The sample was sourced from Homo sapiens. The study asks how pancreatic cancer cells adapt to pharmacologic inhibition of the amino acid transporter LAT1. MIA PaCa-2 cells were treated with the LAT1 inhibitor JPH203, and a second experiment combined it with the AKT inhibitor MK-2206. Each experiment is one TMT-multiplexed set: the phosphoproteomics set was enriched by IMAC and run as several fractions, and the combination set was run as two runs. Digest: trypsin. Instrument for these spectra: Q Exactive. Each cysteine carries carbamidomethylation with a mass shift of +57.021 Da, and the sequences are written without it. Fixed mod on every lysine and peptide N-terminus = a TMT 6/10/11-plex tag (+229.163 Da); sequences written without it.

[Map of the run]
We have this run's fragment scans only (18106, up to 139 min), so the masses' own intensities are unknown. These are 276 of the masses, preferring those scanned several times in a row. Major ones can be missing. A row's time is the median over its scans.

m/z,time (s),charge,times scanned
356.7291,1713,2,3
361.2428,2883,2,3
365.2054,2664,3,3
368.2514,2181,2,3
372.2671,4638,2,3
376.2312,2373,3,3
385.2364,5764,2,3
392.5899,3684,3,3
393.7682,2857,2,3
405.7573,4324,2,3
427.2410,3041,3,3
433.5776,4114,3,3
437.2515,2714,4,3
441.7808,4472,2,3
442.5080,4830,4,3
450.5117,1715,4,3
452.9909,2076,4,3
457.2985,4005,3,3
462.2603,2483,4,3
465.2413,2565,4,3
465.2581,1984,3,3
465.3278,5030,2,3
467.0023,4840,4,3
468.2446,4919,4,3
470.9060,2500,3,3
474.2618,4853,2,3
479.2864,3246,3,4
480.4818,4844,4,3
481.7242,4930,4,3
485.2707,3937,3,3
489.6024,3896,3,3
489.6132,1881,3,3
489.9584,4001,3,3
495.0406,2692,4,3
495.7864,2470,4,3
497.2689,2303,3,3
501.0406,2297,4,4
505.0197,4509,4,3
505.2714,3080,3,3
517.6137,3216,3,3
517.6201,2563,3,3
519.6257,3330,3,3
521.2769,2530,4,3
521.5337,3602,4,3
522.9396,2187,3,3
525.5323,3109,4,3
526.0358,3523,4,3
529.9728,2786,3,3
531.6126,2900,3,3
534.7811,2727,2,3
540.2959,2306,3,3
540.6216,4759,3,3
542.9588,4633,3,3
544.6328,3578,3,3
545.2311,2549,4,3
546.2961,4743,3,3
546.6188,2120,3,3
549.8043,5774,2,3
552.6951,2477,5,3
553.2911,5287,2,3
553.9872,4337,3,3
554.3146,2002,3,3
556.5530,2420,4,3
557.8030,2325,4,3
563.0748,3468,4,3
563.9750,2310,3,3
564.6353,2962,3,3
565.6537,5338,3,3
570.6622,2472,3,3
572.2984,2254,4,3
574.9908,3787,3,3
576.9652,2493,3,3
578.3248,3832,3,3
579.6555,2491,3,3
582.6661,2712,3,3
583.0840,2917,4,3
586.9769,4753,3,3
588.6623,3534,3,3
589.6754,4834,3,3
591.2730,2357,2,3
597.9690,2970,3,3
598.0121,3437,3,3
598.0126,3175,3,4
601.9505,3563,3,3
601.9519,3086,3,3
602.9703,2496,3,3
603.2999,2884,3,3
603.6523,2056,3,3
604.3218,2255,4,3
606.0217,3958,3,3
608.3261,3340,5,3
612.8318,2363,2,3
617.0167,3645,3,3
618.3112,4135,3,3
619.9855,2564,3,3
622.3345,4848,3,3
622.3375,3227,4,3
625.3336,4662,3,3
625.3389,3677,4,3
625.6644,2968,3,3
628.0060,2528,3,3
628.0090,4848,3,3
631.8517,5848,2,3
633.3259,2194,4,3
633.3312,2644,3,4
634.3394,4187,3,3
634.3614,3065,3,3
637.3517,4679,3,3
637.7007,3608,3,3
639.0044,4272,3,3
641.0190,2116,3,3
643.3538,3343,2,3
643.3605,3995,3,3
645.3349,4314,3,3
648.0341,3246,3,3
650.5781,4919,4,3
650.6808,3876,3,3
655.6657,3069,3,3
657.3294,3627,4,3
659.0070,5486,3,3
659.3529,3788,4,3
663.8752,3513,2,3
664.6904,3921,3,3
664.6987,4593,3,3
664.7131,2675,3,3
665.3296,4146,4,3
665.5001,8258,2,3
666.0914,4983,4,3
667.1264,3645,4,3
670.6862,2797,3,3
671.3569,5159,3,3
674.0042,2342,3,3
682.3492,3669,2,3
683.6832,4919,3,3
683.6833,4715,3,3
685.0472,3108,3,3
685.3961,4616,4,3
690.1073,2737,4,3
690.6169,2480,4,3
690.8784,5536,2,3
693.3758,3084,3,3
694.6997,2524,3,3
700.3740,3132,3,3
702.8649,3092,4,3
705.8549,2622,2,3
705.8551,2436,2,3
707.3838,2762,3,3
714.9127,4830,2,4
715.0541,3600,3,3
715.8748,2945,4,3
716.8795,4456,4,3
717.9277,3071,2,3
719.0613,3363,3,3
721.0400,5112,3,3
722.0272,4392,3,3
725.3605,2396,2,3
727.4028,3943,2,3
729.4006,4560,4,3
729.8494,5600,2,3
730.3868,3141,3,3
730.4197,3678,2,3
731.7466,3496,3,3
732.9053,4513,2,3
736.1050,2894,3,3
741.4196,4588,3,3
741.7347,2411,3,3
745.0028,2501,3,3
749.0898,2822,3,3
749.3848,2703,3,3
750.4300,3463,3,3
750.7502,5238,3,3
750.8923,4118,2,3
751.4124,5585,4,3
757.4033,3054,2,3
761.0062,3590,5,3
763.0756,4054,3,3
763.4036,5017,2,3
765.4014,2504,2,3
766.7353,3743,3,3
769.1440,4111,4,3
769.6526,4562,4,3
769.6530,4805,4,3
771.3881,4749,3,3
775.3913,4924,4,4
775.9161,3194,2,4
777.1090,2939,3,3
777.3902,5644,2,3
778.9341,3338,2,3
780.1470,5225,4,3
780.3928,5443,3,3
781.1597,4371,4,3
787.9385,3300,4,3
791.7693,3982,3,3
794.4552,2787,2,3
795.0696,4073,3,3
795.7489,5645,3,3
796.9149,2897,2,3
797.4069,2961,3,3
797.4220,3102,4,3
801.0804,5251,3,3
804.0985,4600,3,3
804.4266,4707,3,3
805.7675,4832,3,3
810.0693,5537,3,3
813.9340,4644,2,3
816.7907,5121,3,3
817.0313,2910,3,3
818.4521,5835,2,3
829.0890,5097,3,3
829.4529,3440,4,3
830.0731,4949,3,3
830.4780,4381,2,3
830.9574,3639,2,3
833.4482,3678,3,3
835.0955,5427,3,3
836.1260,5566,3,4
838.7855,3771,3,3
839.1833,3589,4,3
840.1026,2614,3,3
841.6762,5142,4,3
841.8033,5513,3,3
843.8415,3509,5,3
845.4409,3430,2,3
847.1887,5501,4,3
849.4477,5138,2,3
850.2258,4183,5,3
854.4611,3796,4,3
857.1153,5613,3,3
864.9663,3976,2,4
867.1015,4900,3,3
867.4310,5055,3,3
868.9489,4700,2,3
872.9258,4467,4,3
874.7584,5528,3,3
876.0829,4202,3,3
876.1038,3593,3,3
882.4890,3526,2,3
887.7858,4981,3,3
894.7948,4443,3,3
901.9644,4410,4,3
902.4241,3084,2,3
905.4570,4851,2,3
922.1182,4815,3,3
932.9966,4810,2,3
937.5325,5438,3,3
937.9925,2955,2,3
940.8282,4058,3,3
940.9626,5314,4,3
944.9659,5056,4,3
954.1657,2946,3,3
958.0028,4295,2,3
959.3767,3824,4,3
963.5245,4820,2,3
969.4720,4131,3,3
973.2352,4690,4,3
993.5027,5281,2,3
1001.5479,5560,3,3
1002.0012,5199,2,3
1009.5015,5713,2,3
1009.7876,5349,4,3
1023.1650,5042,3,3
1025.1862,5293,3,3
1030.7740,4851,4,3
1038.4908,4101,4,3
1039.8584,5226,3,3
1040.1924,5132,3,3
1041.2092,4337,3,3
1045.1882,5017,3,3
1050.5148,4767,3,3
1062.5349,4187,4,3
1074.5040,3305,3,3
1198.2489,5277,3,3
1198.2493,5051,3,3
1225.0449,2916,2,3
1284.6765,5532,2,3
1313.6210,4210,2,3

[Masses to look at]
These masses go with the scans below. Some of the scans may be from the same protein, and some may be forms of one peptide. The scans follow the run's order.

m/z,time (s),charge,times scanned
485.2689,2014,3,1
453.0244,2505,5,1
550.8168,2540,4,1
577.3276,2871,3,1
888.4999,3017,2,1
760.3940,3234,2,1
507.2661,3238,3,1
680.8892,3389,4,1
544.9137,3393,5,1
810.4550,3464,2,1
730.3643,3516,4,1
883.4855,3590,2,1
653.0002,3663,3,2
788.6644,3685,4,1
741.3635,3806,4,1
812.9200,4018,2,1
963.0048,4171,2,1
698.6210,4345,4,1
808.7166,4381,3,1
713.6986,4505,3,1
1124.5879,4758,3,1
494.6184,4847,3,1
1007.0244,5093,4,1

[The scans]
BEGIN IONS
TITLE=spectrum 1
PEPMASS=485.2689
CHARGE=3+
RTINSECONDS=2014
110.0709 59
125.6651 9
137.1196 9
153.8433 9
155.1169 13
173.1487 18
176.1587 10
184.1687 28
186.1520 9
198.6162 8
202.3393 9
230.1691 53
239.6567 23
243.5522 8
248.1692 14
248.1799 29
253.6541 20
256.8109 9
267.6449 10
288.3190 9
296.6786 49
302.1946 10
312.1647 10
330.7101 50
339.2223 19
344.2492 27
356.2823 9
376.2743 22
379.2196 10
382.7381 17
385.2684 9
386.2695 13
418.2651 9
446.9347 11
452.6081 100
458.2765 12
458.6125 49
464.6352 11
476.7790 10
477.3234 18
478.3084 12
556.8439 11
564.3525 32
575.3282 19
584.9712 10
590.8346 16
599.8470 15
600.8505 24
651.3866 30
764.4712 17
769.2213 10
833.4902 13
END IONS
Peak labels: y1+ +K at 376.2743 | y2+ +T at 477.3234 | y3+ +S at 564.3525 | y4+ +S at 651.3866 | y5+ +L at 764.4712 | y5++ at 382.7381 | b1+ +R at 386.2695 | y6-H3PO4+ at 833.4902 | b2-NH3++ at 253.6541 | b3-H3PO4++ at 296.6786 | precursor-H3PO4+++ at 452.6081 | Imm-H at 110.0709 | cleaved tag at 230.1691
What it could be:
1) RHS[+79.9663]LSSTK: near certain
From: Huntingtin (HTT, P42858)

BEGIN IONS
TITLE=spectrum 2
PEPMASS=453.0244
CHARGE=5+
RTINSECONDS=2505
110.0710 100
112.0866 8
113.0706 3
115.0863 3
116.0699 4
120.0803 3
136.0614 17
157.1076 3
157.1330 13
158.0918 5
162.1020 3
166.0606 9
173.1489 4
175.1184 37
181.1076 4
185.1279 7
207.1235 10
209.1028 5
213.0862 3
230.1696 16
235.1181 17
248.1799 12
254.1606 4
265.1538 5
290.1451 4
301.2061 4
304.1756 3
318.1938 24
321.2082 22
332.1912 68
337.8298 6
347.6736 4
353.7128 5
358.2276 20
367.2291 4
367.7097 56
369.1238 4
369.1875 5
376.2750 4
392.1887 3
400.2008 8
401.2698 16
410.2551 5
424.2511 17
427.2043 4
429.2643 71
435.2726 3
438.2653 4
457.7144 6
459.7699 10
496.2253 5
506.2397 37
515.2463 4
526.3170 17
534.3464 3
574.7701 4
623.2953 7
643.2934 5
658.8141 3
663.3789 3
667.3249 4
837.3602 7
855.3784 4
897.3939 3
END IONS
Peak labels: y1+ +R at 175.1184 | y2+ +D at 290.1451 | y3+ +H at 427.2043 | b1+ +A at 301.2061 | b2+ +G at 358.2276 | b3+ +A at 429.2643 | b4+ +P at 526.3170 | b5+ +H at 663.3789 | b5++ at 332.1912 | b6++ +A at 367.7097 | b7++ +L at 424.2511 | b8++ +A at 459.7699 | y1-H2O+ at 157.1076 | y1-NH3+ at 158.0918 | y4-H3PO4+ at 496.2253 | y5-H3PO4+ at 643.2934 | y6-H3PO4++ at 400.2008 | y7-H3PO4++ at 457.7144 | y8-H3PO4++ at 506.2397 | y9-H3PO4++ at 574.7701 | y10-H3PO4++ at 623.2953 | y11-H3PO4++ at 658.8141 | a3+ at 401.2698 | AL-CO internal at 157.1330 | HA-CO internal at 181.1076 | AL internal at 185.1279 | PH-CO internal at 207.1235 | HA internal at 209.1028 | PD internal at 213.0862 | PH internal at 235.1181 | RF internal at 304.1756 | PDR internal at 369.1875 | Imm-H at 110.0710 | Imm-R-NH3 at 112.0866 | Imm-F at 120.0803 | cleaved tag at 230.1696
What it could be:
1) AGAPHALAPHPDRFS[+79.9663]HDR: near certain
From: Ubiquitin carboxyl-terminal hydrolase 42 (USP42, Q9H9J4)

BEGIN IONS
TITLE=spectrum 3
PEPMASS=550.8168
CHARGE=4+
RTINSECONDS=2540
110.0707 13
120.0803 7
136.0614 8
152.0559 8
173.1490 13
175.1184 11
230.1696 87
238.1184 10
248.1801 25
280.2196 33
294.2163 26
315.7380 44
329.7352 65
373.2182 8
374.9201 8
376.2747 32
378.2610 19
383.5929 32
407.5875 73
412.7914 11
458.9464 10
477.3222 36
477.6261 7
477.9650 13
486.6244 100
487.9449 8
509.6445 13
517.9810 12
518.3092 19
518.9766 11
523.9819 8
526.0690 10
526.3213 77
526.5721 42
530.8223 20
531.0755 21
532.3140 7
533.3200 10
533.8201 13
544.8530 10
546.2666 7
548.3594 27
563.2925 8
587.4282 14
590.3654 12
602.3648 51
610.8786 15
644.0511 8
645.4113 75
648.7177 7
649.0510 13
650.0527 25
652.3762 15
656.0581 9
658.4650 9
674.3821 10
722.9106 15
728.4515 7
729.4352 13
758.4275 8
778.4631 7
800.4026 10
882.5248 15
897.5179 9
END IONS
Peak labels: y1+ +K at 376.2747 | y2+ +T at 477.3222 | y3+ +A at 548.3594 | y4+ +P at 645.4113 | b1+ +K at 587.4282 | b1++ at 294.2163 | b2+ +A at 658.4650 | b2++ at 329.7352 | b3++ +P at 378.2610 | b7++ at 610.8786 | b7+++ at 407.5875 | b9+++ +PG at 458.9464 | y5-H3PO4+ at 728.4515 | y7-H3PO4+ at 882.5248 | y11-H3PO4++ at 674.3821 | y12-H3PO4++ at 722.9106 | y13-H3PO4++ at 758.4275 | b6-NH3++ at 544.8530 | b7-NH3++ at 602.3648 | b10-H3PO4++ at 729.4352 | precursor-H3PO4++++ at 526.3213 | PPPRD internal at 563.2925 | cleaved tag at 230.1696 | precursor-H3PO4++++ M+1 at 526.5721
What it could be:
1) KAPPPRDPGT[+79.9663]PATK: near certain
From: Ubiquitin carboxyl-terminal hydrolase 42 (USP42, Q9H9J4)

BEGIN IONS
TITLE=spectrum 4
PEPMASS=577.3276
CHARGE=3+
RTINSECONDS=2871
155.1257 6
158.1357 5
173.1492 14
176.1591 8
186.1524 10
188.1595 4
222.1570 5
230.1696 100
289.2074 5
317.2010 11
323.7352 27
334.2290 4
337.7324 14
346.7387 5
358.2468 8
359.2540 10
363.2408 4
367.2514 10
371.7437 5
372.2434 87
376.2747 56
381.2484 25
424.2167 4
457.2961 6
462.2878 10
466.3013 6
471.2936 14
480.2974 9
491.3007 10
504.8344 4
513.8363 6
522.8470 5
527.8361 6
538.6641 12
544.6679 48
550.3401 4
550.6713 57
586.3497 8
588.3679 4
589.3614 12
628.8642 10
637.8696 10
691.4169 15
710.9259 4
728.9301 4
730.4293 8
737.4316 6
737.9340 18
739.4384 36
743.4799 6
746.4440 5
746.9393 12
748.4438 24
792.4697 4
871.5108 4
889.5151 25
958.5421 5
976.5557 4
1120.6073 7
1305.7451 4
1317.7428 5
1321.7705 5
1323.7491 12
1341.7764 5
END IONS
Peak labels: y1+ +K at 376.2747 | y2+ +D at 491.3007 | y4+ +IS at 691.4169 | y5+ +T at 792.4697 | y6+ +P at 889.5151 | b1+ +S at 317.2010 | b2++ +K at 337.7324 | y6-H2O+ at 871.5108 | y7-H3PO4+ at 958.5421 | b3-H3PO4+ at 743.4799 | b3-H3PO4++ at 372.2434 | b5-H3PO4++ at 471.2936 | b6-H3PO4++ at 527.8361 | b8-H3PO4++ at 628.8642 | a1+ at 289.2074 | precursor-H3PO4+++ at 544.6679 | cleaved tag at 230.1696
What it could be:
1) SKS[+79.9663]PTISDK: near certain
From: Zinc finger protein 609 (ZNF609, O15014)

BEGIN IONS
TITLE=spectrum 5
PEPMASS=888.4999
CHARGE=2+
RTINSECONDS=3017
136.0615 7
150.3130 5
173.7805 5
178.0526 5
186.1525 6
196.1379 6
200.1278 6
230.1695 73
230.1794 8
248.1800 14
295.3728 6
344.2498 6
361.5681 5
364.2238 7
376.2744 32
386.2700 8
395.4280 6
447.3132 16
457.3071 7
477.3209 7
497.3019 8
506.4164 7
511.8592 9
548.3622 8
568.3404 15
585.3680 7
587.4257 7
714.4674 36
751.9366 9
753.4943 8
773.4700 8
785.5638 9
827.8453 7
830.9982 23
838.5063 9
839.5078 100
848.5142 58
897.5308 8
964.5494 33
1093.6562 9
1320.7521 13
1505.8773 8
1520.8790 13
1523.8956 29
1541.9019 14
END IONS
Peak labels: y1+ +K at 376.2744 | y2+ +A at 447.3132 | y5+ +PGL at 714.4674 | b1+ +R at 386.2700 | b2+ +A at 457.3071 | b4+ +GA at 585.3680 | b7+ +PVG at 838.5063 | y8-H3PO4+ at 897.5308 | y10-H3PO4+ at 1093.6562 | b3-NH3+ at 497.3019 | b4-NH3+ at 568.3404 | b9-H3PO4+ at 964.5494 | precursor-H3PO4++ at 839.5078 | cleaved tag at 230.1695
What it could be:
1) RAGAPVGGS[+79.9663]PGLAK: near certain
From: Helicase SRCAP (SRCAP, Q6ZRS2)

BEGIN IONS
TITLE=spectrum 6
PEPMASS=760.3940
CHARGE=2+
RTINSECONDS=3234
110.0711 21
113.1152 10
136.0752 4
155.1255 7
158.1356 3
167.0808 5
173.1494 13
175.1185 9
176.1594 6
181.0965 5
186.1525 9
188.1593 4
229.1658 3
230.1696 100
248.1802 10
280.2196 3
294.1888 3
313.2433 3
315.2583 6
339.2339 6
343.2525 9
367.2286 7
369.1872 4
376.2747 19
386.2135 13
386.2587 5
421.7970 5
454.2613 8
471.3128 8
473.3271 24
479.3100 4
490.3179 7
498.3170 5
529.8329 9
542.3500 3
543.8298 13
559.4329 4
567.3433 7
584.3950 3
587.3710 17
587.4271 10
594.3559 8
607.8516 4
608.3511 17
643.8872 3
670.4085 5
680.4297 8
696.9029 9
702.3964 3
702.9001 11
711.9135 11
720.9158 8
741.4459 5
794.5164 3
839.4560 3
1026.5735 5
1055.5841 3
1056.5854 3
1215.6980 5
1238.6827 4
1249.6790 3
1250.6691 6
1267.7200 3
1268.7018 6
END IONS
Peak labels: y1+ +R at 175.1185 | y3+ +PN at 386.2135 | b1+ +H at 367.2286 | b2+ +S at 454.2613 | b3+ +L at 567.3433 | b4+ +L at 680.4297 | y3-NH3+ at 369.1872 | y10-H3PO4+ at 1055.5841 | a1+ at 339.2339 | Imm-H at 110.0711 | cleaved tag at 230.1696 | y10-H3PO4+ M+1 at 1056.5854
What it could be:
1) HSLLLSSS[+79.9663]PNR: toss-up
2) HSLLLS[+79.9663]SSPNR: long shot
3) HSLLLSS[+79.9663]SPNR: long shot
From: Isoform 3 of PABIR family member 2 (PABIR2, Q7Z309-3) (or a close relative)

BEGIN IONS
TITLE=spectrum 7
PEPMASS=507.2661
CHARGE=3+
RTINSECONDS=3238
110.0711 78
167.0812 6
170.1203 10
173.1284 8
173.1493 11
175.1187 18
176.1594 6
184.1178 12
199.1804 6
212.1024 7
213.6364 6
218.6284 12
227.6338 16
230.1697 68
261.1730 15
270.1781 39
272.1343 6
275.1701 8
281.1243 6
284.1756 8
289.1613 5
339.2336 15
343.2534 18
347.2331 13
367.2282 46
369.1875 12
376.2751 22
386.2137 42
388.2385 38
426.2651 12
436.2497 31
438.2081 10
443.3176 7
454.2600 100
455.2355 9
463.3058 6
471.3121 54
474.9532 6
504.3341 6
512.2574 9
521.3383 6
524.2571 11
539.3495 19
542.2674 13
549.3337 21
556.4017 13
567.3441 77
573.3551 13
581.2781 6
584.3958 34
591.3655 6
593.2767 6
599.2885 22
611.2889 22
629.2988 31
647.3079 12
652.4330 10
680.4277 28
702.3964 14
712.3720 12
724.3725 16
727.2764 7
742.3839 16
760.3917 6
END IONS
Peak labels: y1+ +R at 175.1187 | y2+ +N at 289.1613 | y3+ +P at 386.2137 | y6+ +SSS[+79.9663] at 727.2764 | b1+ +H at 367.2282 | b1++ at 184.1178 | b2+ +S at 454.2600 | b2++ at 227.6338 | b3+ +L at 567.3441 | b3++ at 284.1756 | b4+ +L at 680.4277 | y2-NH3+ at 272.1343 | y3-NH3+ at 369.1875 | y4-H3PO4+ at 455.2355 | y5-H3PO4+ at 542.2674 | y6-H3PO4+ at 629.2988 | y7-H3PO4+ at 742.3839 | b2-H2O+ at 436.2497 | b2-H2O++ at 218.6284 | b3-H2O+ at 549.3337 | b3-H2O++ at 275.1701 | a1+ at 339.2336 | a2+ at 426.2651 | a3+ at 539.3495 | a4+ at 652.4330 | precursor++ at 760.3917 | PN internal at 212.1024 | Imm-H at 110.0711 | cleaved tag at 230.1697
What it could be:
1) HSLLLSSS[+79.9663]PNR: very likely
From: Isoform 3 of PABIR family member 2 (PABIR2, Q7Z309-3) (or a close relative)

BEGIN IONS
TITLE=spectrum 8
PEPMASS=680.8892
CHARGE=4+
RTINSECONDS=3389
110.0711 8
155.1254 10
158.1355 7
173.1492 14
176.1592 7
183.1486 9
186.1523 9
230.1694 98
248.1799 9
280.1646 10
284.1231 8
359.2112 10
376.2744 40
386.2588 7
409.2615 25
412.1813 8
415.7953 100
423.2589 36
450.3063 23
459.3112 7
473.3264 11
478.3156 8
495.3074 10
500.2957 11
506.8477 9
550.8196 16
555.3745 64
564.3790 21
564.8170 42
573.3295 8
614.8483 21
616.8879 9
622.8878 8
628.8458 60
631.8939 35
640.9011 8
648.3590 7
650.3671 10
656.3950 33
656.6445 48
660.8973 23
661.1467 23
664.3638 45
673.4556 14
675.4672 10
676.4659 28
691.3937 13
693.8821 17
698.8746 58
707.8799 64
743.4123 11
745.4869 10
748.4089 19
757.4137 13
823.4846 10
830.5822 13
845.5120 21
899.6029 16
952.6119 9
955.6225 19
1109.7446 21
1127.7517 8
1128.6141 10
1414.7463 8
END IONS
Peak labels: y1+ +K at 376.2744 | y3+ +PK at 830.5822 | y3++ at 415.7953 | b1+ +E at 359.2112 | b3+ +KE at 845.5120 | b3++ at 423.2589 | b5++ +PG at 500.2957 | b6++ +E at 564.8170 | b7++ +Q at 628.8458 | b8++ +A at 664.3638 | b9+ +S at 1414.7463 | b9++ at 707.8799 | b10++ +V at 757.4137 | y4-H3PO4+ at 899.6029 | y4-H3PO4++ at 450.3063 | y5-H3PO4++ at 506.8477 | y6-H3PO4+ at 1109.7446 | y6-H3PO4++ at 555.3745 | b9-H2O++ at 698.8746 | b10-H2O++ at 748.4089 | precursor-H3PO4++++ at 656.3950 | EPG internal at 284.1231 | PGEQ internal at 412.1813 | cleaved tag at 230.1694 | precursor-H3PO4++++ M+1 at 656.6445
What it could be:
1) EKEPGEQASVPLS[+79.9663]PKK: near certain
From: Huntingtin (HTT, P42858)

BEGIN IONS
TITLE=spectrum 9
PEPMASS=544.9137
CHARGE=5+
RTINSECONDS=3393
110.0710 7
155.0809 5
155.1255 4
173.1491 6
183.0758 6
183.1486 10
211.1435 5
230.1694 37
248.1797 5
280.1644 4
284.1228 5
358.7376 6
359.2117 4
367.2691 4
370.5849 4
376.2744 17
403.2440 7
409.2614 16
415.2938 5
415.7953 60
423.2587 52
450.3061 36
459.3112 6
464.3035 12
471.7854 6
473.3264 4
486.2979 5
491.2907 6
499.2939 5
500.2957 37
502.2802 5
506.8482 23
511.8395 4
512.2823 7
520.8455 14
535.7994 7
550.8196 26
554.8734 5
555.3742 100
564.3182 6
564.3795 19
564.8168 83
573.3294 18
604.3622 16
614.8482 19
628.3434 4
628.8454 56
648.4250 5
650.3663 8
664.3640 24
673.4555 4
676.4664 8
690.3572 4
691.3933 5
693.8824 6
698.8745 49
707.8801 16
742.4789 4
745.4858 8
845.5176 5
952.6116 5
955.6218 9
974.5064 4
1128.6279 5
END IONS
Same neutral mass as scan 8, at another charge and at about the same time. Shared peaks include that scan's b3++, b5++, b6++, b7++, b8++, b9++, y1+ and y3++.
Peak labels: y1+ +K at 376.2744 | y2++ +K at 367.2691 | y3++ +P at 415.7953 | y4++ +S[+79.9663] at 499.2939 | y6++ +PL at 604.3622 | y6+++ at 403.2440 | b1+ +E at 359.2117 | b2++ +K at 358.7376 | b3+ +E at 845.5176 | b3++ at 423.2587 | b4++ +P at 471.7854 | b5++ +G at 500.2957 | b6+ +E at 1128.6279 | b6++ at 564.8168 | b7++ +Q at 628.8454 | b8++ +A at 664.3640 | b9++ +S at 707.8801 | y4-H3PO4++ at 450.3061 | y5-H3PO4++ at 506.8482 | y6-H3PO4++ at 555.3742 | y8-H3PO4++ at 648.4250 | b5-H2O++ at 491.2907 | b9-H2O++ at 698.8745 | PG internal at 155.0809 | PL-CO internal at 183.1486 | PL internal at 211.1435 | EPG internal at 284.1228 | cleaved tag at 230.1694
What it could be:
1) EKEPGEQASVPLS[+79.9663]PKK: near certain
From: Huntingtin (HTT, P42858)

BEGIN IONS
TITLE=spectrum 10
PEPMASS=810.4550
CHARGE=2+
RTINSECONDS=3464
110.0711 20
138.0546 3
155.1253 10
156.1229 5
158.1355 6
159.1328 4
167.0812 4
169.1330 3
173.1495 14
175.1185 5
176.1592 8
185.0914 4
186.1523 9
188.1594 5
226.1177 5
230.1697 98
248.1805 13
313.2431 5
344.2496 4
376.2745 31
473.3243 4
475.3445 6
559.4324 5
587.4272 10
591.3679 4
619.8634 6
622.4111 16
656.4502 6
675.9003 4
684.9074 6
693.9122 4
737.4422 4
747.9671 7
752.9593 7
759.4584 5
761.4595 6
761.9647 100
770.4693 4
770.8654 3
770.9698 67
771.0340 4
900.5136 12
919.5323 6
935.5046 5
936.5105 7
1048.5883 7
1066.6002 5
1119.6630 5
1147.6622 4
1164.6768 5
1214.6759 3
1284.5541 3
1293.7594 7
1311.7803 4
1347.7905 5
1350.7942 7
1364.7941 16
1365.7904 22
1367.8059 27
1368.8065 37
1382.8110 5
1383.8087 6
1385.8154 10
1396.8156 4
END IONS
Peak labels: y1+ +K at 376.2745 | y2+ +V at 475.3445 | y3+ +F at 622.4111 | y4+ +D at 737.4422 | b1+ +K at 587.4272 | y6-H3PO4+ at 935.5046 | b2-H3PO4+ at 656.4502 | b4-H3PO4+ at 900.5136 | a1+ at 559.4324 | precursor-H3PO4++ at 761.4595 | cleaved tag at 230.1697
What it could be:
1) KS[+79.9663]EDFVK: very likely
From: Ubiquitin carboxyl-terminal hydrolase 42 (USP42, Q9H9J4)

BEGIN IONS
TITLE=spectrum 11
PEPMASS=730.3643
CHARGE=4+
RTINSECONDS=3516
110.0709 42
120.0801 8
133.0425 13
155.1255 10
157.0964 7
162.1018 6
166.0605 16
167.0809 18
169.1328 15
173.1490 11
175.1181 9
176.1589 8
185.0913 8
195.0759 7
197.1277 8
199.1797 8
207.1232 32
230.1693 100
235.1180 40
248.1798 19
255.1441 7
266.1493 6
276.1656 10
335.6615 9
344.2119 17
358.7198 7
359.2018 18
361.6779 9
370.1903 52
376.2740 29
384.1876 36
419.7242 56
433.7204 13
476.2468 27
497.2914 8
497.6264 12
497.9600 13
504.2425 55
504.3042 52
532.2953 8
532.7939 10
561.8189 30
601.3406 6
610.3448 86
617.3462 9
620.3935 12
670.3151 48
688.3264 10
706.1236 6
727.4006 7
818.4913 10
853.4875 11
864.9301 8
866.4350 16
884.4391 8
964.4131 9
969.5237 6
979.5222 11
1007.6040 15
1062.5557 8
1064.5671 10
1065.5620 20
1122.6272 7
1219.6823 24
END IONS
Peak labels: y1+ +K at 376.2740 | y4+ +CNK at 1007.6040 | y4++ at 504.3042 | y5+ +N[+0.9840] at 1122.6272 | y5++ at 561.8189 | y6+ +P at 1219.6823 | y6++ at 610.3448 | y8++ +PH at 727.4006 | y10++ +DC at 864.9301 | b1+ +N at 344.2119 | b2+ +C at 504.2425 | b6+ at 964.4131 | b4-H3PO4+ at 670.3151 | b6-H3PO4+ at 866.4350 | b7-H3PO4+ at 979.5222 | a2+ at 476.2468 | Imm-H at 110.0709 | Imm-C(cam) at 133.0425 | cleaved tag at 230.1693
What it could be:
1) NCPS[+79.9663]PVLIDCPHPN[+0.9840]CNKK: very likely
From: Zinc finger protein 609 (ZNF609, O15014)

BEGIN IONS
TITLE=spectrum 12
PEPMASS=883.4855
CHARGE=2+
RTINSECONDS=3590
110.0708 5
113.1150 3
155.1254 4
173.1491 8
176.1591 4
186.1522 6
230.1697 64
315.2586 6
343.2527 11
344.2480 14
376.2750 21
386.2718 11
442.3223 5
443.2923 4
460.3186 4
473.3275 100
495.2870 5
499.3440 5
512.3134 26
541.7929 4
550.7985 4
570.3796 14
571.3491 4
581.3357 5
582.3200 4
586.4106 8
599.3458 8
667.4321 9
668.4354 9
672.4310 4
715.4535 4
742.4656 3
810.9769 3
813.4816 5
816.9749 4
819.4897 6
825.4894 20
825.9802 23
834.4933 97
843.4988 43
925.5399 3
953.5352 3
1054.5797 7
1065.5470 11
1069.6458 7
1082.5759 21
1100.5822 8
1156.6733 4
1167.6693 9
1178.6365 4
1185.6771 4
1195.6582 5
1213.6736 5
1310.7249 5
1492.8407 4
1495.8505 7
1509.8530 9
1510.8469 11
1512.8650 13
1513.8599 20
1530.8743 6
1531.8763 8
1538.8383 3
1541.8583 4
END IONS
Peak labels: y1+ +K at 376.2750 | y2+ +P at 473.3275 | y3+ +I at 586.4106 | y4+ +E at 715.4535 | y8+ at 1069.6458 | y9+ +S at 1156.6733 | b1+ +R at 386.2718 | b2+ +G at 443.2923 | b3-H3PO4+ at 512.3134 | b4-H3PO4+ at 599.3458 | b8-H3PO4+ at 953.5352 | b9-H3PO4+ at 1082.5759 | b9-H3PO4++ at 541.7929 | b10-H3PO4+ at 1195.6582 | precursor-H3PO4++ at 834.4933 | cleaved tag at 230.1697
What it could be:
1) RGS[+79.9663]SPGSLEIPK: very likely
2) RGSS[+79.9663]PGSLEIPK: long shot
From: Ral GTPase-activating protein subunit alpha-1 (RALGAPA1, Q6GYQ0)

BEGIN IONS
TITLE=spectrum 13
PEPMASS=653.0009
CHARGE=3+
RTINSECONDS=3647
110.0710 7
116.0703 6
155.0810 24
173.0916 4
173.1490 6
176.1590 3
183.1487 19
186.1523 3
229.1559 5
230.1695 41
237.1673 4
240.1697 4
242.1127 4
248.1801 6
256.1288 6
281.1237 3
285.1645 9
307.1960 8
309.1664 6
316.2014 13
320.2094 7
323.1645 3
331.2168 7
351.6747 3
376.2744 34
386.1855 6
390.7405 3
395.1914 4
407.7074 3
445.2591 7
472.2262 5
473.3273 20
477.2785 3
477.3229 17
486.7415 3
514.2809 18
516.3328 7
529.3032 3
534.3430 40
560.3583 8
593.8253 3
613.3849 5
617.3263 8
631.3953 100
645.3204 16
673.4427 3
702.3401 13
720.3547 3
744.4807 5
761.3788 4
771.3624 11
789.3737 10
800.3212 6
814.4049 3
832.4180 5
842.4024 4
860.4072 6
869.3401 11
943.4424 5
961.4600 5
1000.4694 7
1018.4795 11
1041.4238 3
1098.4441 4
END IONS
Peak labels: y1+ +K at 376.2744 | y2+ +T at 477.3229 | y3+ +G at 534.3430 | y4+ +P at 631.3953 | y4++ at 316.2014 | y5+ +L at 744.4807 | b1+ +T at 331.2168 | b2+ +N at 445.2591 | b5+ +S[+79.9663]MG at 800.3212 | y3-H2O+ at 516.3328 | y4-H2O+ at 613.3849 | y4-H2O++ at 307.1960 | b3-H3PO4+ at 514.2809 | b4-H3PO4+ at 645.3204 | b5-H3PO4+ at 702.3401 | b6-H3PO4+ at 789.3737 | b6-H2O+ at 869.3401 | b7-H3PO4+ at 860.4072 | b8-H3PO4+ at 961.4600 | b8-H2O+ at 1041.4238 | b9-H3PO4+ at 1018.4795 | b9-H2O+ at 1098.4441 | GP internal at 155.0810 | AT internal at 173.0916 | TGP internal at 256.1288 | cleaved tag at 230.1695
What it could be:
1) TNS[+79.9663]MGSATGPLPGTK: near certain
From: Zinc finger protein 609 (ZNF609, O15014)

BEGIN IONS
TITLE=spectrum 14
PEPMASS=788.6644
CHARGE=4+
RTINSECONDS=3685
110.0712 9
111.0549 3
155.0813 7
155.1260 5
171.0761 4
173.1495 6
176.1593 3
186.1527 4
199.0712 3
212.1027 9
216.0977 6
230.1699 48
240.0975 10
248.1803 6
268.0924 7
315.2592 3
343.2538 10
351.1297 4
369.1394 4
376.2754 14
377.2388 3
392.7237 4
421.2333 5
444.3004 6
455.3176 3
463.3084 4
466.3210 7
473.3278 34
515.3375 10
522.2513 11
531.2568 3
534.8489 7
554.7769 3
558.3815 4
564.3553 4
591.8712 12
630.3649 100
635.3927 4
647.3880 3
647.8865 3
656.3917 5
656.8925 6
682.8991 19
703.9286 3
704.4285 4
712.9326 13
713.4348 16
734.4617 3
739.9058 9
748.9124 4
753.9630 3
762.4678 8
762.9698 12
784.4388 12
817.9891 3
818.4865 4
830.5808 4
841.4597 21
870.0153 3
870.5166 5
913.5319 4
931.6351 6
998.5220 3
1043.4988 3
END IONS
Peak labels: y1+ +K at 376.2754 | y2+ +P at 473.3278 | y3+ +K at 830.5808 | y4+ +T at 931.6351 | y4++ at 466.3210 | y5++ +H at 534.8489 | y6++ +N at 591.8712 | y7++ +E at 656.3917 | y8++ +L at 712.9326 | y9++ +V at 762.4678 | y11++ +SQ at 870.0153 | y12++ +S at 913.5319 | b1+ +L at 343.2538 | b2+ +T at 444.3004 | b3+ +A at 515.3375 | b4+ +D at 630.3649 | b6+ +PG at 784.4388 | b7+ +G at 841.4597 | y2-H2O+ at 455.3176 | y7-H2O++ at 647.3880 | y8-H2O++ at 703.9286 | y10-NH3++ at 817.9891 | a1+ at 315.2592 | PG internal at 155.0813 | PGG internal at 212.1027 | SQ internal at 216.0977 | Imm-H at 110.0712 | cleaved tag at 230.1699 | y7-H2O++ M+1 at 647.8865 | y7++ M+1 at 656.8925 | y8-H2O++ M+1 at 704.4285 | y8++ M+1 at 713.4348 | y9++ M+1 at 762.9698 | y10-NH3++ M+1 at 818.4865 | y11++ M+1 at 870.5166
What it could be:
1) LTADPGGSS[+79.9663]ETSSQVLENHTKPK picked at isotope +1: toss-up
2) LTADPGGS[+79.9663]SETSSQVLENHTKPK picked at isotope +1: long shot
3) LTADPGGSSET[+79.9663]SSQVLENHTKPK picked at isotope +1: long shot
4) LTADPGGSSETS[+79.9663]SQVLENHTKPK picked at isotope +1: long shot
From: DNA repair protein complementing XP-C cells (XPC, Q01831)

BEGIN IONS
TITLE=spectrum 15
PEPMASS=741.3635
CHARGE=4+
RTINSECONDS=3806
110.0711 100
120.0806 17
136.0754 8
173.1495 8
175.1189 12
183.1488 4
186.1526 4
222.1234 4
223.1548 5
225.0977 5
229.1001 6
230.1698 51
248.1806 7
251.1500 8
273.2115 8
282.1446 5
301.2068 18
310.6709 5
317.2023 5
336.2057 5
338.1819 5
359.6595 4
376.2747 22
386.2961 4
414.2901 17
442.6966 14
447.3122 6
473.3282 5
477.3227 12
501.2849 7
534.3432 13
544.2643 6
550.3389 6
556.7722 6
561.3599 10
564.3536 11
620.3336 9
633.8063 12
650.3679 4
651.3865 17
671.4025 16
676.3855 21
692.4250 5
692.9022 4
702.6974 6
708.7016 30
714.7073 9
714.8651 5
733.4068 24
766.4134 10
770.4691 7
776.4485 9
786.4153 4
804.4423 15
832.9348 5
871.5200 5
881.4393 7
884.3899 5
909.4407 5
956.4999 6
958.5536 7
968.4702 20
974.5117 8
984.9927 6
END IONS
Peak labels: y1+ +K at 376.2747 | y2+ +T at 477.3227 | y3+ +S at 564.3536 | y4+ +S at 651.3865 | y5+ +D at 766.4134 | y6+ +D at 881.4393 | y7+ +S at 968.4702 | b1+ +A at 301.2068 | b2+ +I at 414.2901 | b3+ +F at 561.3599 | b4+ +D at 676.3855 | b5+ +G at 733.4068 | b6+ +A at 804.4423 | y8-H2O++ at 544.2643 | b8-H3PO4+ at 974.5117 | a1+ at 273.2115 | a2+ at 386.2961 | a6+ at 776.4485 | HL-CO internal at 223.1548 | HS internal at 225.0977 | HL internal at 251.1500 | HLS internal at 338.1819 | Imm-H at 110.0711 | Imm-F at 120.0806 | cleaved tag at 230.1698
What it could be:
1) AIFDGAST[+79.9663]PTHHLSLHSDDSSTK: toss-up
2) AIFDGAS[+79.9663]TPTHHLSLHSDDSSTK: long shot
3) AIFDGASTPTHHLS[+79.9663]LHSDDSSTK: long shot
4) AIFDGASTPT[+79.9663]HHLSLHSDDSSTK: long shot
From: Cerebral cavernous malformations 2 protein (CCM2, Q9BSQ5)

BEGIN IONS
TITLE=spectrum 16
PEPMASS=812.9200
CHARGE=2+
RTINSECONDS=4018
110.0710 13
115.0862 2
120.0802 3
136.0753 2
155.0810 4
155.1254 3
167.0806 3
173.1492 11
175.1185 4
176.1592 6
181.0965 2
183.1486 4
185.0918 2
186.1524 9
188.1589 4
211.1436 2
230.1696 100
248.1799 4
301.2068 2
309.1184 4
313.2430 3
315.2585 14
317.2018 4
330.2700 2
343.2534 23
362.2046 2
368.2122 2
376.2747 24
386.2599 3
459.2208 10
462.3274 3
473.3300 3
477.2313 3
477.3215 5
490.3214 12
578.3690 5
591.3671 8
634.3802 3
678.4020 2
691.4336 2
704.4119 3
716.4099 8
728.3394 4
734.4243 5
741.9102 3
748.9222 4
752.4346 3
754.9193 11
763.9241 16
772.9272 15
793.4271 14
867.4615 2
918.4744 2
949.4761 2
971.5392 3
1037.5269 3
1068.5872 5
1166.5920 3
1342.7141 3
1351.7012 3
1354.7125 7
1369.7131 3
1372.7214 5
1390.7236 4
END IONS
Peak labels: y1+ +K at 376.2747 | y2+ +T at 477.3215 | y3+ +T at 578.3690 | b1+ +L at 343.2534 | b2+ +F at 490.3214 | b3+ +T at 591.3671 | b4+ +S at 678.4020 | b5+ +D at 793.4271 | y4-NH3+ at 728.3394 | y5-H3PO4+ at 734.4243 | y8-H3PO4+ at 1037.5269 | b7-H3PO4+ at 949.4761 | a1+ at 315.2585 | a2+ at 462.3274 | precursor-H3PO4++ at 763.9241 | Imm-F at 120.0802 | cleaved tag at 230.1696
What it could be:
1) LFTSDSS[+79.9663]TTK: toss-up
2) LFTSDS[+79.9663]STTK: long shot
From: Cell division cycle protein 27 homolog (CDC27, P30260)

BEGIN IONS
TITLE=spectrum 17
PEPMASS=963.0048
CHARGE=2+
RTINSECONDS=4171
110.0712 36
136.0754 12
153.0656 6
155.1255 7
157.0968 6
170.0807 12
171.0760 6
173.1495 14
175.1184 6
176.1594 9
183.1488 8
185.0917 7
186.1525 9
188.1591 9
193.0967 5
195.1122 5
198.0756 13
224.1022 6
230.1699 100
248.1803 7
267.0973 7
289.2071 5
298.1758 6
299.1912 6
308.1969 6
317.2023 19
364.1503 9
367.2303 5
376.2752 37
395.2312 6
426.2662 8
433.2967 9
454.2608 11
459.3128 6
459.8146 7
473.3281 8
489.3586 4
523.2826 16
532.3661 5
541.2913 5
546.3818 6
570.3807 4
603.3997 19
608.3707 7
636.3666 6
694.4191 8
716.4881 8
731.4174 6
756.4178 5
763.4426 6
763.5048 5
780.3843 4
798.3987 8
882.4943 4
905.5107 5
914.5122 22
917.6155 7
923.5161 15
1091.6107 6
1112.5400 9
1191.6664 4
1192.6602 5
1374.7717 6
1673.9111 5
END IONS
Peak labels: y1+ +K at 376.2752 | y2+ +L at 489.3586 | y3+ +G at 546.3818 | y4+ +G at 603.3997 | y5+ +I at 716.4881 | y9+ at 1191.6664 | b1+ +S at 317.2023 | b2+ +H at 454.2608 | b3-H3PO4+ at 523.2826 | b4-H3PO4+ at 636.3666 | a1+ at 289.2071 | a2+ at 426.2662 | Imm-H at 110.0712 | cleaved tag at 230.1699 | y9+ M+1 at 1192.6602
What it could be:
1) SHS[+79.9663]ITNMEIGGLK: toss-up
2) SHSIT[+79.9663]NMEIGGLK: long shot
From: Erbin (ERBIN, Q96RT1)

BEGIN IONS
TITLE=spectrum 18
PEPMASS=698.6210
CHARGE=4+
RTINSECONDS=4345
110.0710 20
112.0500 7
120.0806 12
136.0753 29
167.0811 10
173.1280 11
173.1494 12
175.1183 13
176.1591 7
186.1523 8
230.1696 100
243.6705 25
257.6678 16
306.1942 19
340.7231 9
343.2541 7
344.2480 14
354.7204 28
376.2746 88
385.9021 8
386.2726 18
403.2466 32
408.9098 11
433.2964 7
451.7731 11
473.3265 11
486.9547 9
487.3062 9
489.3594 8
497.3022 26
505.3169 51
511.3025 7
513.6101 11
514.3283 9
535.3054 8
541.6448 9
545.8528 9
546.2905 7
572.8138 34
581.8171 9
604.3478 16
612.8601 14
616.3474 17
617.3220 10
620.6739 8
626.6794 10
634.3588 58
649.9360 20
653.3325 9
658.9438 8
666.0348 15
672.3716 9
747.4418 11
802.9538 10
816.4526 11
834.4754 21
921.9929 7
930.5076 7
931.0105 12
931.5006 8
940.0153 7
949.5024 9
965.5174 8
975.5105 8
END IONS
Peak labels: y1+ +K at 376.2746 | y2+ +E at 505.3169 | y3+ +E at 634.3588 | y4+ +L at 747.4418 | y5+ +S at 834.4754 | y6+ +D at 949.5024 | b1+ +R at 386.2726 | b2+ +Q at 514.3283 | b2++ at 257.6678 | b3++ +P at 306.1942 | b4++ +P at 354.7204 | b5++ +P at 403.2466 | b6++ +P at 451.7731 | b8+++ +PR at 385.9021 | b14+++ at 653.3325 | y2-H2O+ at 487.3062 | y3-H2O+ at 616.3474 | b2-NH3+ at 497.3022 | b9-H3PO4++ at 612.8601 | b14-H3PO4++ at 930.5076 | Imm-F at 120.0806 | Imm-Y at 136.0753 | cleaved tag at 230.1696 | b14-H3PO4++ M+1 at 931.0105
What it could be:
1) RQPPPPPRS[+79.9663]PFYLDSLEEK: near certain
From: Helicase SRCAP (SRCAP, Q6ZRS2)

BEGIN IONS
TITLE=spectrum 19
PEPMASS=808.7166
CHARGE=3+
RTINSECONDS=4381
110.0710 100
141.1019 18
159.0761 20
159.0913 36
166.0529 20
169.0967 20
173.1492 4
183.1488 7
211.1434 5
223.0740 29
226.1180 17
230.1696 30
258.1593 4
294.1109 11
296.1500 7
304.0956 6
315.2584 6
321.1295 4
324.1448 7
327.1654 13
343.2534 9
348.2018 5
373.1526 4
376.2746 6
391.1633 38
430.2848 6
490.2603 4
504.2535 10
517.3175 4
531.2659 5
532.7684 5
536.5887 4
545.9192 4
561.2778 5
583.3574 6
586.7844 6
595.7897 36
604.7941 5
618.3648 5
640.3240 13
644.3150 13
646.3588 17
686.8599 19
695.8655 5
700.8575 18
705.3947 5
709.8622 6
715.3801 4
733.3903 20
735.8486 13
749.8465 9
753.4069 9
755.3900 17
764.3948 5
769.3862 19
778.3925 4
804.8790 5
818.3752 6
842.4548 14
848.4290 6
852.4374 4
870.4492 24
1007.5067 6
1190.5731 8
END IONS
Peak labels: y1+ +M[+15.9949] at 166.0529 | y2+ +G at 223.0740 | y3+ +A at 294.1109 | y4+ +P at 391.1633 | b1+ +L at 343.2534 | b2+ +S at 430.2848 | b3+ +S at 517.3175 | b4+ +E at 646.3588 | b5+ +S at 733.3903 | b6+ +H at 870.4492 | b7+ +H at 1007.5067 | b8++ +G at 532.7684 | b9++ +G at 561.2778 | b12++ +S[+79.9663]PI at 749.8465 | b13++ +H at 818.3752 | y2-CH4SO+ at 159.0761 | y4-CH4SO+ at 327.1654 | y4-H2O+ at 373.1526 | b5-H2O+ at 715.3801 | b6-H2O+ at 852.4374 | b10-H3PO4+ at 1190.5731 | b10-H3PO4++ at 595.7897 | b11-H3PO4++ at 644.3150 | b12-H3PO4++ at 700.8575 | b13-H3PO4++ at 769.3862 | a1+ at 315.2584 | a4+ at 618.3648 | a5+ at 705.3947 | a6+ at 842.4548 | PA-CO internal at 141.1019 | PA internal at 169.0967 | PI-CO internal at 183.1488 | PI internal at 211.1434 | PAG internal at 226.1180 | HW-CO internal at 296.1500 | HW internal at 324.1448 | PIH internal at 348.2018 | Imm-H at 110.0710 | Imm-W at 159.0913 | cleaved tag at 230.1696
What it could be:
1) LSSESHHGGS[+79.9663]PIHWVLPAGM[+15.9949]: near certain
From: YTH domain-containing protein 1 (YTHDC1, Q96MU7)

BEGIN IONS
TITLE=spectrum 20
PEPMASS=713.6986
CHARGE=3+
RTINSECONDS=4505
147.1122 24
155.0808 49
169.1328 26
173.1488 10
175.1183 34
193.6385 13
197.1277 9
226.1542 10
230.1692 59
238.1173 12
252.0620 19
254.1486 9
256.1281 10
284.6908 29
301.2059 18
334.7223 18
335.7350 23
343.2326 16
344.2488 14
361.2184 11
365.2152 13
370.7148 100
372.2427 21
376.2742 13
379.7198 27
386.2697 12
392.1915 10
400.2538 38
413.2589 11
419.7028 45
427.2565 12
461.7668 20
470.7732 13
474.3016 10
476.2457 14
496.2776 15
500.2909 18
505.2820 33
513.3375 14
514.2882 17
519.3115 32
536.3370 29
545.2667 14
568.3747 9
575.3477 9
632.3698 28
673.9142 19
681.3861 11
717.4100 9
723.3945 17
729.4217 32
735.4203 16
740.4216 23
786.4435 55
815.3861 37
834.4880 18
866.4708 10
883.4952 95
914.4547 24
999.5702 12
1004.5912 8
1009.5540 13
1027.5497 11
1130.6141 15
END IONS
Peak labels: y1+ +R at 175.1183 | y3+ +SV at 361.2184 | y4+ +L at 474.3016 | y5+ +T at 575.3477 | y6+ +G at 632.3698 | y7+ +P at 729.4217 | y7++ at 365.2152 | y8+ +G at 786.4435 | y9+ +P at 883.4952 | b1+ +R at 386.2697 | b1++ at 193.6385 | b5++ at 419.7028 | b6++ +L at 476.2457 | y9-NH3+ at 866.4708 | b3-H3PO4+ at 568.3747 | b3-H3PO4++ at 284.6908 | b5-H3PO4+ at 740.4216 | b5-H3PO4++ at 370.7148 | b6-H3PO4++ at 427.2565 | b7-H3PO4++ at 470.7732 | b8-H3PO4++ at 514.2882 | PG internal at 155.0808 | PGT-H2O internal at 238.1173 | PGT internal at 256.1281 | cleaved tag at 230.1692
What it could be:
1) RLS[+79.9663]GDLSSMPGPGTLSVR: near certain
From: Carbohydrate-responsive element-binding protein (MLXIPL, Q9NP71)

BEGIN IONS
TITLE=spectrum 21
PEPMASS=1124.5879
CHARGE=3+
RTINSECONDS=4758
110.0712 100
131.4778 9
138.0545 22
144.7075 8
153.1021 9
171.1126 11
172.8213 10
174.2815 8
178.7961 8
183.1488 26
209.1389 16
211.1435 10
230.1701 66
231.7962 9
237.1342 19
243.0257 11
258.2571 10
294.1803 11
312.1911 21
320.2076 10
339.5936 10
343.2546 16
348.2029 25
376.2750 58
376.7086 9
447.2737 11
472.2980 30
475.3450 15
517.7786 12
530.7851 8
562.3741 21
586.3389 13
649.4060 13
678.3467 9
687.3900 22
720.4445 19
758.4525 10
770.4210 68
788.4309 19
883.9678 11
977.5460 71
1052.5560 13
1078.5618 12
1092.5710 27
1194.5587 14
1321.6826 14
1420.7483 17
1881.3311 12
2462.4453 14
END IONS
Peak labels: y1+ +K at 376.2750 | y2+ +V at 475.3450 | y3+ +S at 562.3741 | y4+ +S at 649.4060 | y5+ +A at 720.4445 | y8+ +GAE at 977.5460 | y9+ +N[+0.9840] at 1092.5710 | y11+ +TQ at 1321.6826 | y12+ +V at 1420.7483 | b1+ +L at 343.2546 | b2+ +E at 472.2980 | b3+ +N at 586.3389 | b4+ +T at 687.3900 | b5+ +T at 788.4309 | b8+ +PT[+79.9663]Q at 1194.5587 | b5-H2O+ at 770.4210 | PL-CO internal at 183.1488 | HV-CO internal at 209.1389 | PL internal at 211.1435 | HV internal at 237.1342 | PLT-H2O internal at 294.1803 | PLT internal at 312.1911 | PLH internal at 348.2029 | PLHV internal at 447.2737 | Imm-H at 110.0712 | cleaved tag at 230.1701
What it could be:
1) LENTTPT[+79.9663]QPLTPLHVVTQN[+0.9840]GAEASSVK: very likely
From: Zinc finger protein 609 (ZNF609, O15014)

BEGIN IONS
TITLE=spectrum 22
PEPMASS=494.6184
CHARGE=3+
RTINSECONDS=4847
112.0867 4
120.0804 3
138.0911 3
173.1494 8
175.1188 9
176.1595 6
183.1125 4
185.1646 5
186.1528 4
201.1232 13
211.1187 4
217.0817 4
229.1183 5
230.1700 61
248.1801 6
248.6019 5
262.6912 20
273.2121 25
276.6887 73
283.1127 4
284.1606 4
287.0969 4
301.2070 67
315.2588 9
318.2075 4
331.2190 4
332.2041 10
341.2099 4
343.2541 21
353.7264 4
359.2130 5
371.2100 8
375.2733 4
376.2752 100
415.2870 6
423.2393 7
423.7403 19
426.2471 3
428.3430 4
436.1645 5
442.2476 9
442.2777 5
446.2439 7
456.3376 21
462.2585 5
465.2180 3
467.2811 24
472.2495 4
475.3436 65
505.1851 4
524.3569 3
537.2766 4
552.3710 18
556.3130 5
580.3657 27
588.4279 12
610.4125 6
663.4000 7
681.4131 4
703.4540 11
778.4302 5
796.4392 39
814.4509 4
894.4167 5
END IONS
Peak labels: y1+ +K at 376.2752 | y2+ +V at 475.3436 | y3+ +L at 588.4279 | y4+ +D at 703.4540 | b1+ +A at 301.2070 | b6+ at 894.4167 | b3-H3PO4+ at 467.2811 | b4-H3PO4+ at 580.3657 | b5-H3PO4+ at 681.4131 | b6-H3PO4+ at 796.4392 | a1+ at 273.2121 | DL-CO internal at 201.1232 | TD internal at 217.0817 | DL internal at 229.1183 | cleaved tag at 230.1700
What it could be:
1) APS[+79.9663]LTDLVK: very likely
2) APSLT[+79.9663]DLVK: long shot
From: Zinc finger protein 609 (ZNF609, O15014)

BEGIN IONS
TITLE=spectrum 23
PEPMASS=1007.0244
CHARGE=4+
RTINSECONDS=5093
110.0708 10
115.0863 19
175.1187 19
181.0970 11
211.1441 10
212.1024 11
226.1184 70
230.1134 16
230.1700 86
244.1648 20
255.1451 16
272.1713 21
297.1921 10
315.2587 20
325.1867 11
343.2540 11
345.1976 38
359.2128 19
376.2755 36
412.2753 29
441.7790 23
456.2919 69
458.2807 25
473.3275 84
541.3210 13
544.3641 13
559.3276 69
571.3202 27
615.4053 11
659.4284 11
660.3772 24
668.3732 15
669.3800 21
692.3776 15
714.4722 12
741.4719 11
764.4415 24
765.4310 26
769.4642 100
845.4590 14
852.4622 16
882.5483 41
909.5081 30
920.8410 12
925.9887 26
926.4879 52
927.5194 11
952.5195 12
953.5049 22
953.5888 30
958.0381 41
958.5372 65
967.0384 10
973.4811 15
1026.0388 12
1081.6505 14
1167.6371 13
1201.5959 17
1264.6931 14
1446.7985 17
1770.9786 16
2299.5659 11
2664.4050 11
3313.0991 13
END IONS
Peak labels: y1+ +R at 175.1187 | y2+ +P at 272.1713 | y4+ +AL at 456.2919 | y5+ +N[+0.9840] at 571.3202 | y6+ +P at 668.3732 | y7+ +P at 765.4310 | y8+ +S at 852.4622 | y9+ +T at 953.5049 | y11+ +TI at 1167.6371 | y12+ +P at 1264.6931 | b1+ +E at 359.2128 | b2+ +V at 458.2807 | b3+ +T at 559.3276 | b5+ +PI at 769.4642 | b6+ +L at 882.5483 | b7+ +A at 953.5888 | b8+ +Q at 1081.6505 | y2-NH3+ at 255.1451 | y14-H2O+ at 1446.7985 | y17-H2O+ at 1770.9786 | b3-H2O+ at 541.3210 | a5+ at 741.4719 | PQV internal at 325.1867 | cleaved tag at 230.1700
What it could be:
1) EVTPILAQT[+79.9663]QSSGPQTSTTPQVLSPTITSPPN[+0.9840]ALPR: very likely
From: Cell division cycle protein 27 homolog (CDC27, P30260)

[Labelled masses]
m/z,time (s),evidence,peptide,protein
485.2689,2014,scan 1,RHS[+79.9663]LSSTK,HTT
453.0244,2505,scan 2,AGAPHALAPHPDRFS[+79.9663]HDR,USP42
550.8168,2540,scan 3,KAPPPRDPGT[+79.9663]PATK,USP42
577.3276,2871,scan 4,SKS[+79.9663]PTISDK,ZNF609
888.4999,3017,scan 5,RAGAPVGGS[+79.9663]PGLAK,SRCAP
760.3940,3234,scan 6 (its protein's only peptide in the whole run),HSLLLSSS[+79.9663]PNR (site uncertain),PABIR2 (or a close relative) (rests on one peptide)
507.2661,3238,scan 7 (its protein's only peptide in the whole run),HSLLLSSS[+79.9663]PNR,PABIR2 (or a close relative) (rests on one peptide)
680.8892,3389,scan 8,EKEPGEQASVPLS[+79.9663]PKK,HTT
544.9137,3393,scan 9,EKEPGEQASVPLS[+79.9663]PKK,HTT
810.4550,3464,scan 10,KS[+79.9663]EDFVK,USP42
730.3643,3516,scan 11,NCPS[+79.9663]PVLIDCPHPN[+0.9840]CNKK,ZNF609
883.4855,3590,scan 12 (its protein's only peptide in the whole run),RGS[+79.9663]SPGSLEIPK (site uncertain),RALGAPA1 (rests on one peptide)
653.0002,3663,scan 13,TNS[+79.9663]MGSATGPLPGTK,ZNF609
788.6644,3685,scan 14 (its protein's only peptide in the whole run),LTADPGGSS[+79.9663]ETSSQVLENHTKPK picked at isotope +1 (site uncertain),XPC (rests on one peptide)
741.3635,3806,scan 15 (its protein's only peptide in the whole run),AIFDGAST[+79.9663]PTHHLSLHSDDSSTK (site uncertain),CCM2 (rests on one peptide)
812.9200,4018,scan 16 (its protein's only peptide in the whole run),LFTSDSS[+79.9663]TTK (site uncertain),CDC27 (rests on one peptide)
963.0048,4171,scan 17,SHS[+79.9663]ITNMEIGGLK (site uncertain),ERBIN
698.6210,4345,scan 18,RQPPPPPRS[+79.9663]PFYLDSLEEK,SRCAP
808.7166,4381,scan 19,LSSESHHGGS[+79.9663]PIHWVLPAGM[+15.9949],YTHDC1
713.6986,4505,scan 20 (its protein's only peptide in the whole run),RLS[+79.9663]GDLSSMPGPGTLSVR,MLXIPL (rests on one peptide)
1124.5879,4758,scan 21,LENTTPT[+79.9663]QPLTPLHVVTQN[+0.9840]GAEASSVK,ZNF609
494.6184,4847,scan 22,APS[+79.9663]LTDLVK (site uncertain),ZNF609
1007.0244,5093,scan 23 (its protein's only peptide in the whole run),EVTPILAQT[+79.9663]QSSGPQTSTTPQVLSPTITSPPN[+0.9840]ALPR,CDC27 (rests on one peptide)

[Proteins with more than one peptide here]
- Scans 1, 8 and 9: 2 peptides of Huntingtin (HTT, P42858). These scans cover residues 1187-1202 and 1860-1867 of its 3142 residues.
- Scans 2, 3 and 10: 3 peptides of Ubiquitin carboxyl-terminal hydrolase 42 (USP42, Q9H9J4). These scans cover residues 774-787, 1119-1136 and 1246-1252 of its 1324 residues.
- Scans 4, 11, 13, 21 and 22: 5 peptides of Zinc finger protein 609 (ZNF609, O15014). These scans cover residues 465-479, 488-505, 813-839, 1053-1061 and 1311-1319 of its 1411 residues.
- Scans 5 and 18: 2 peptides of Helicase SRCAP (SRCAP, Q6ZRS2). These scans cover residues 1874-1892 and 3140-3153 of its 3230 residues.
- Scans 16 and 23: 2 peptides of Cell division cycle protein 27 homolog (CDC27, P30260). These scans cover residues 341-376 and 381-390 of its 824 residues.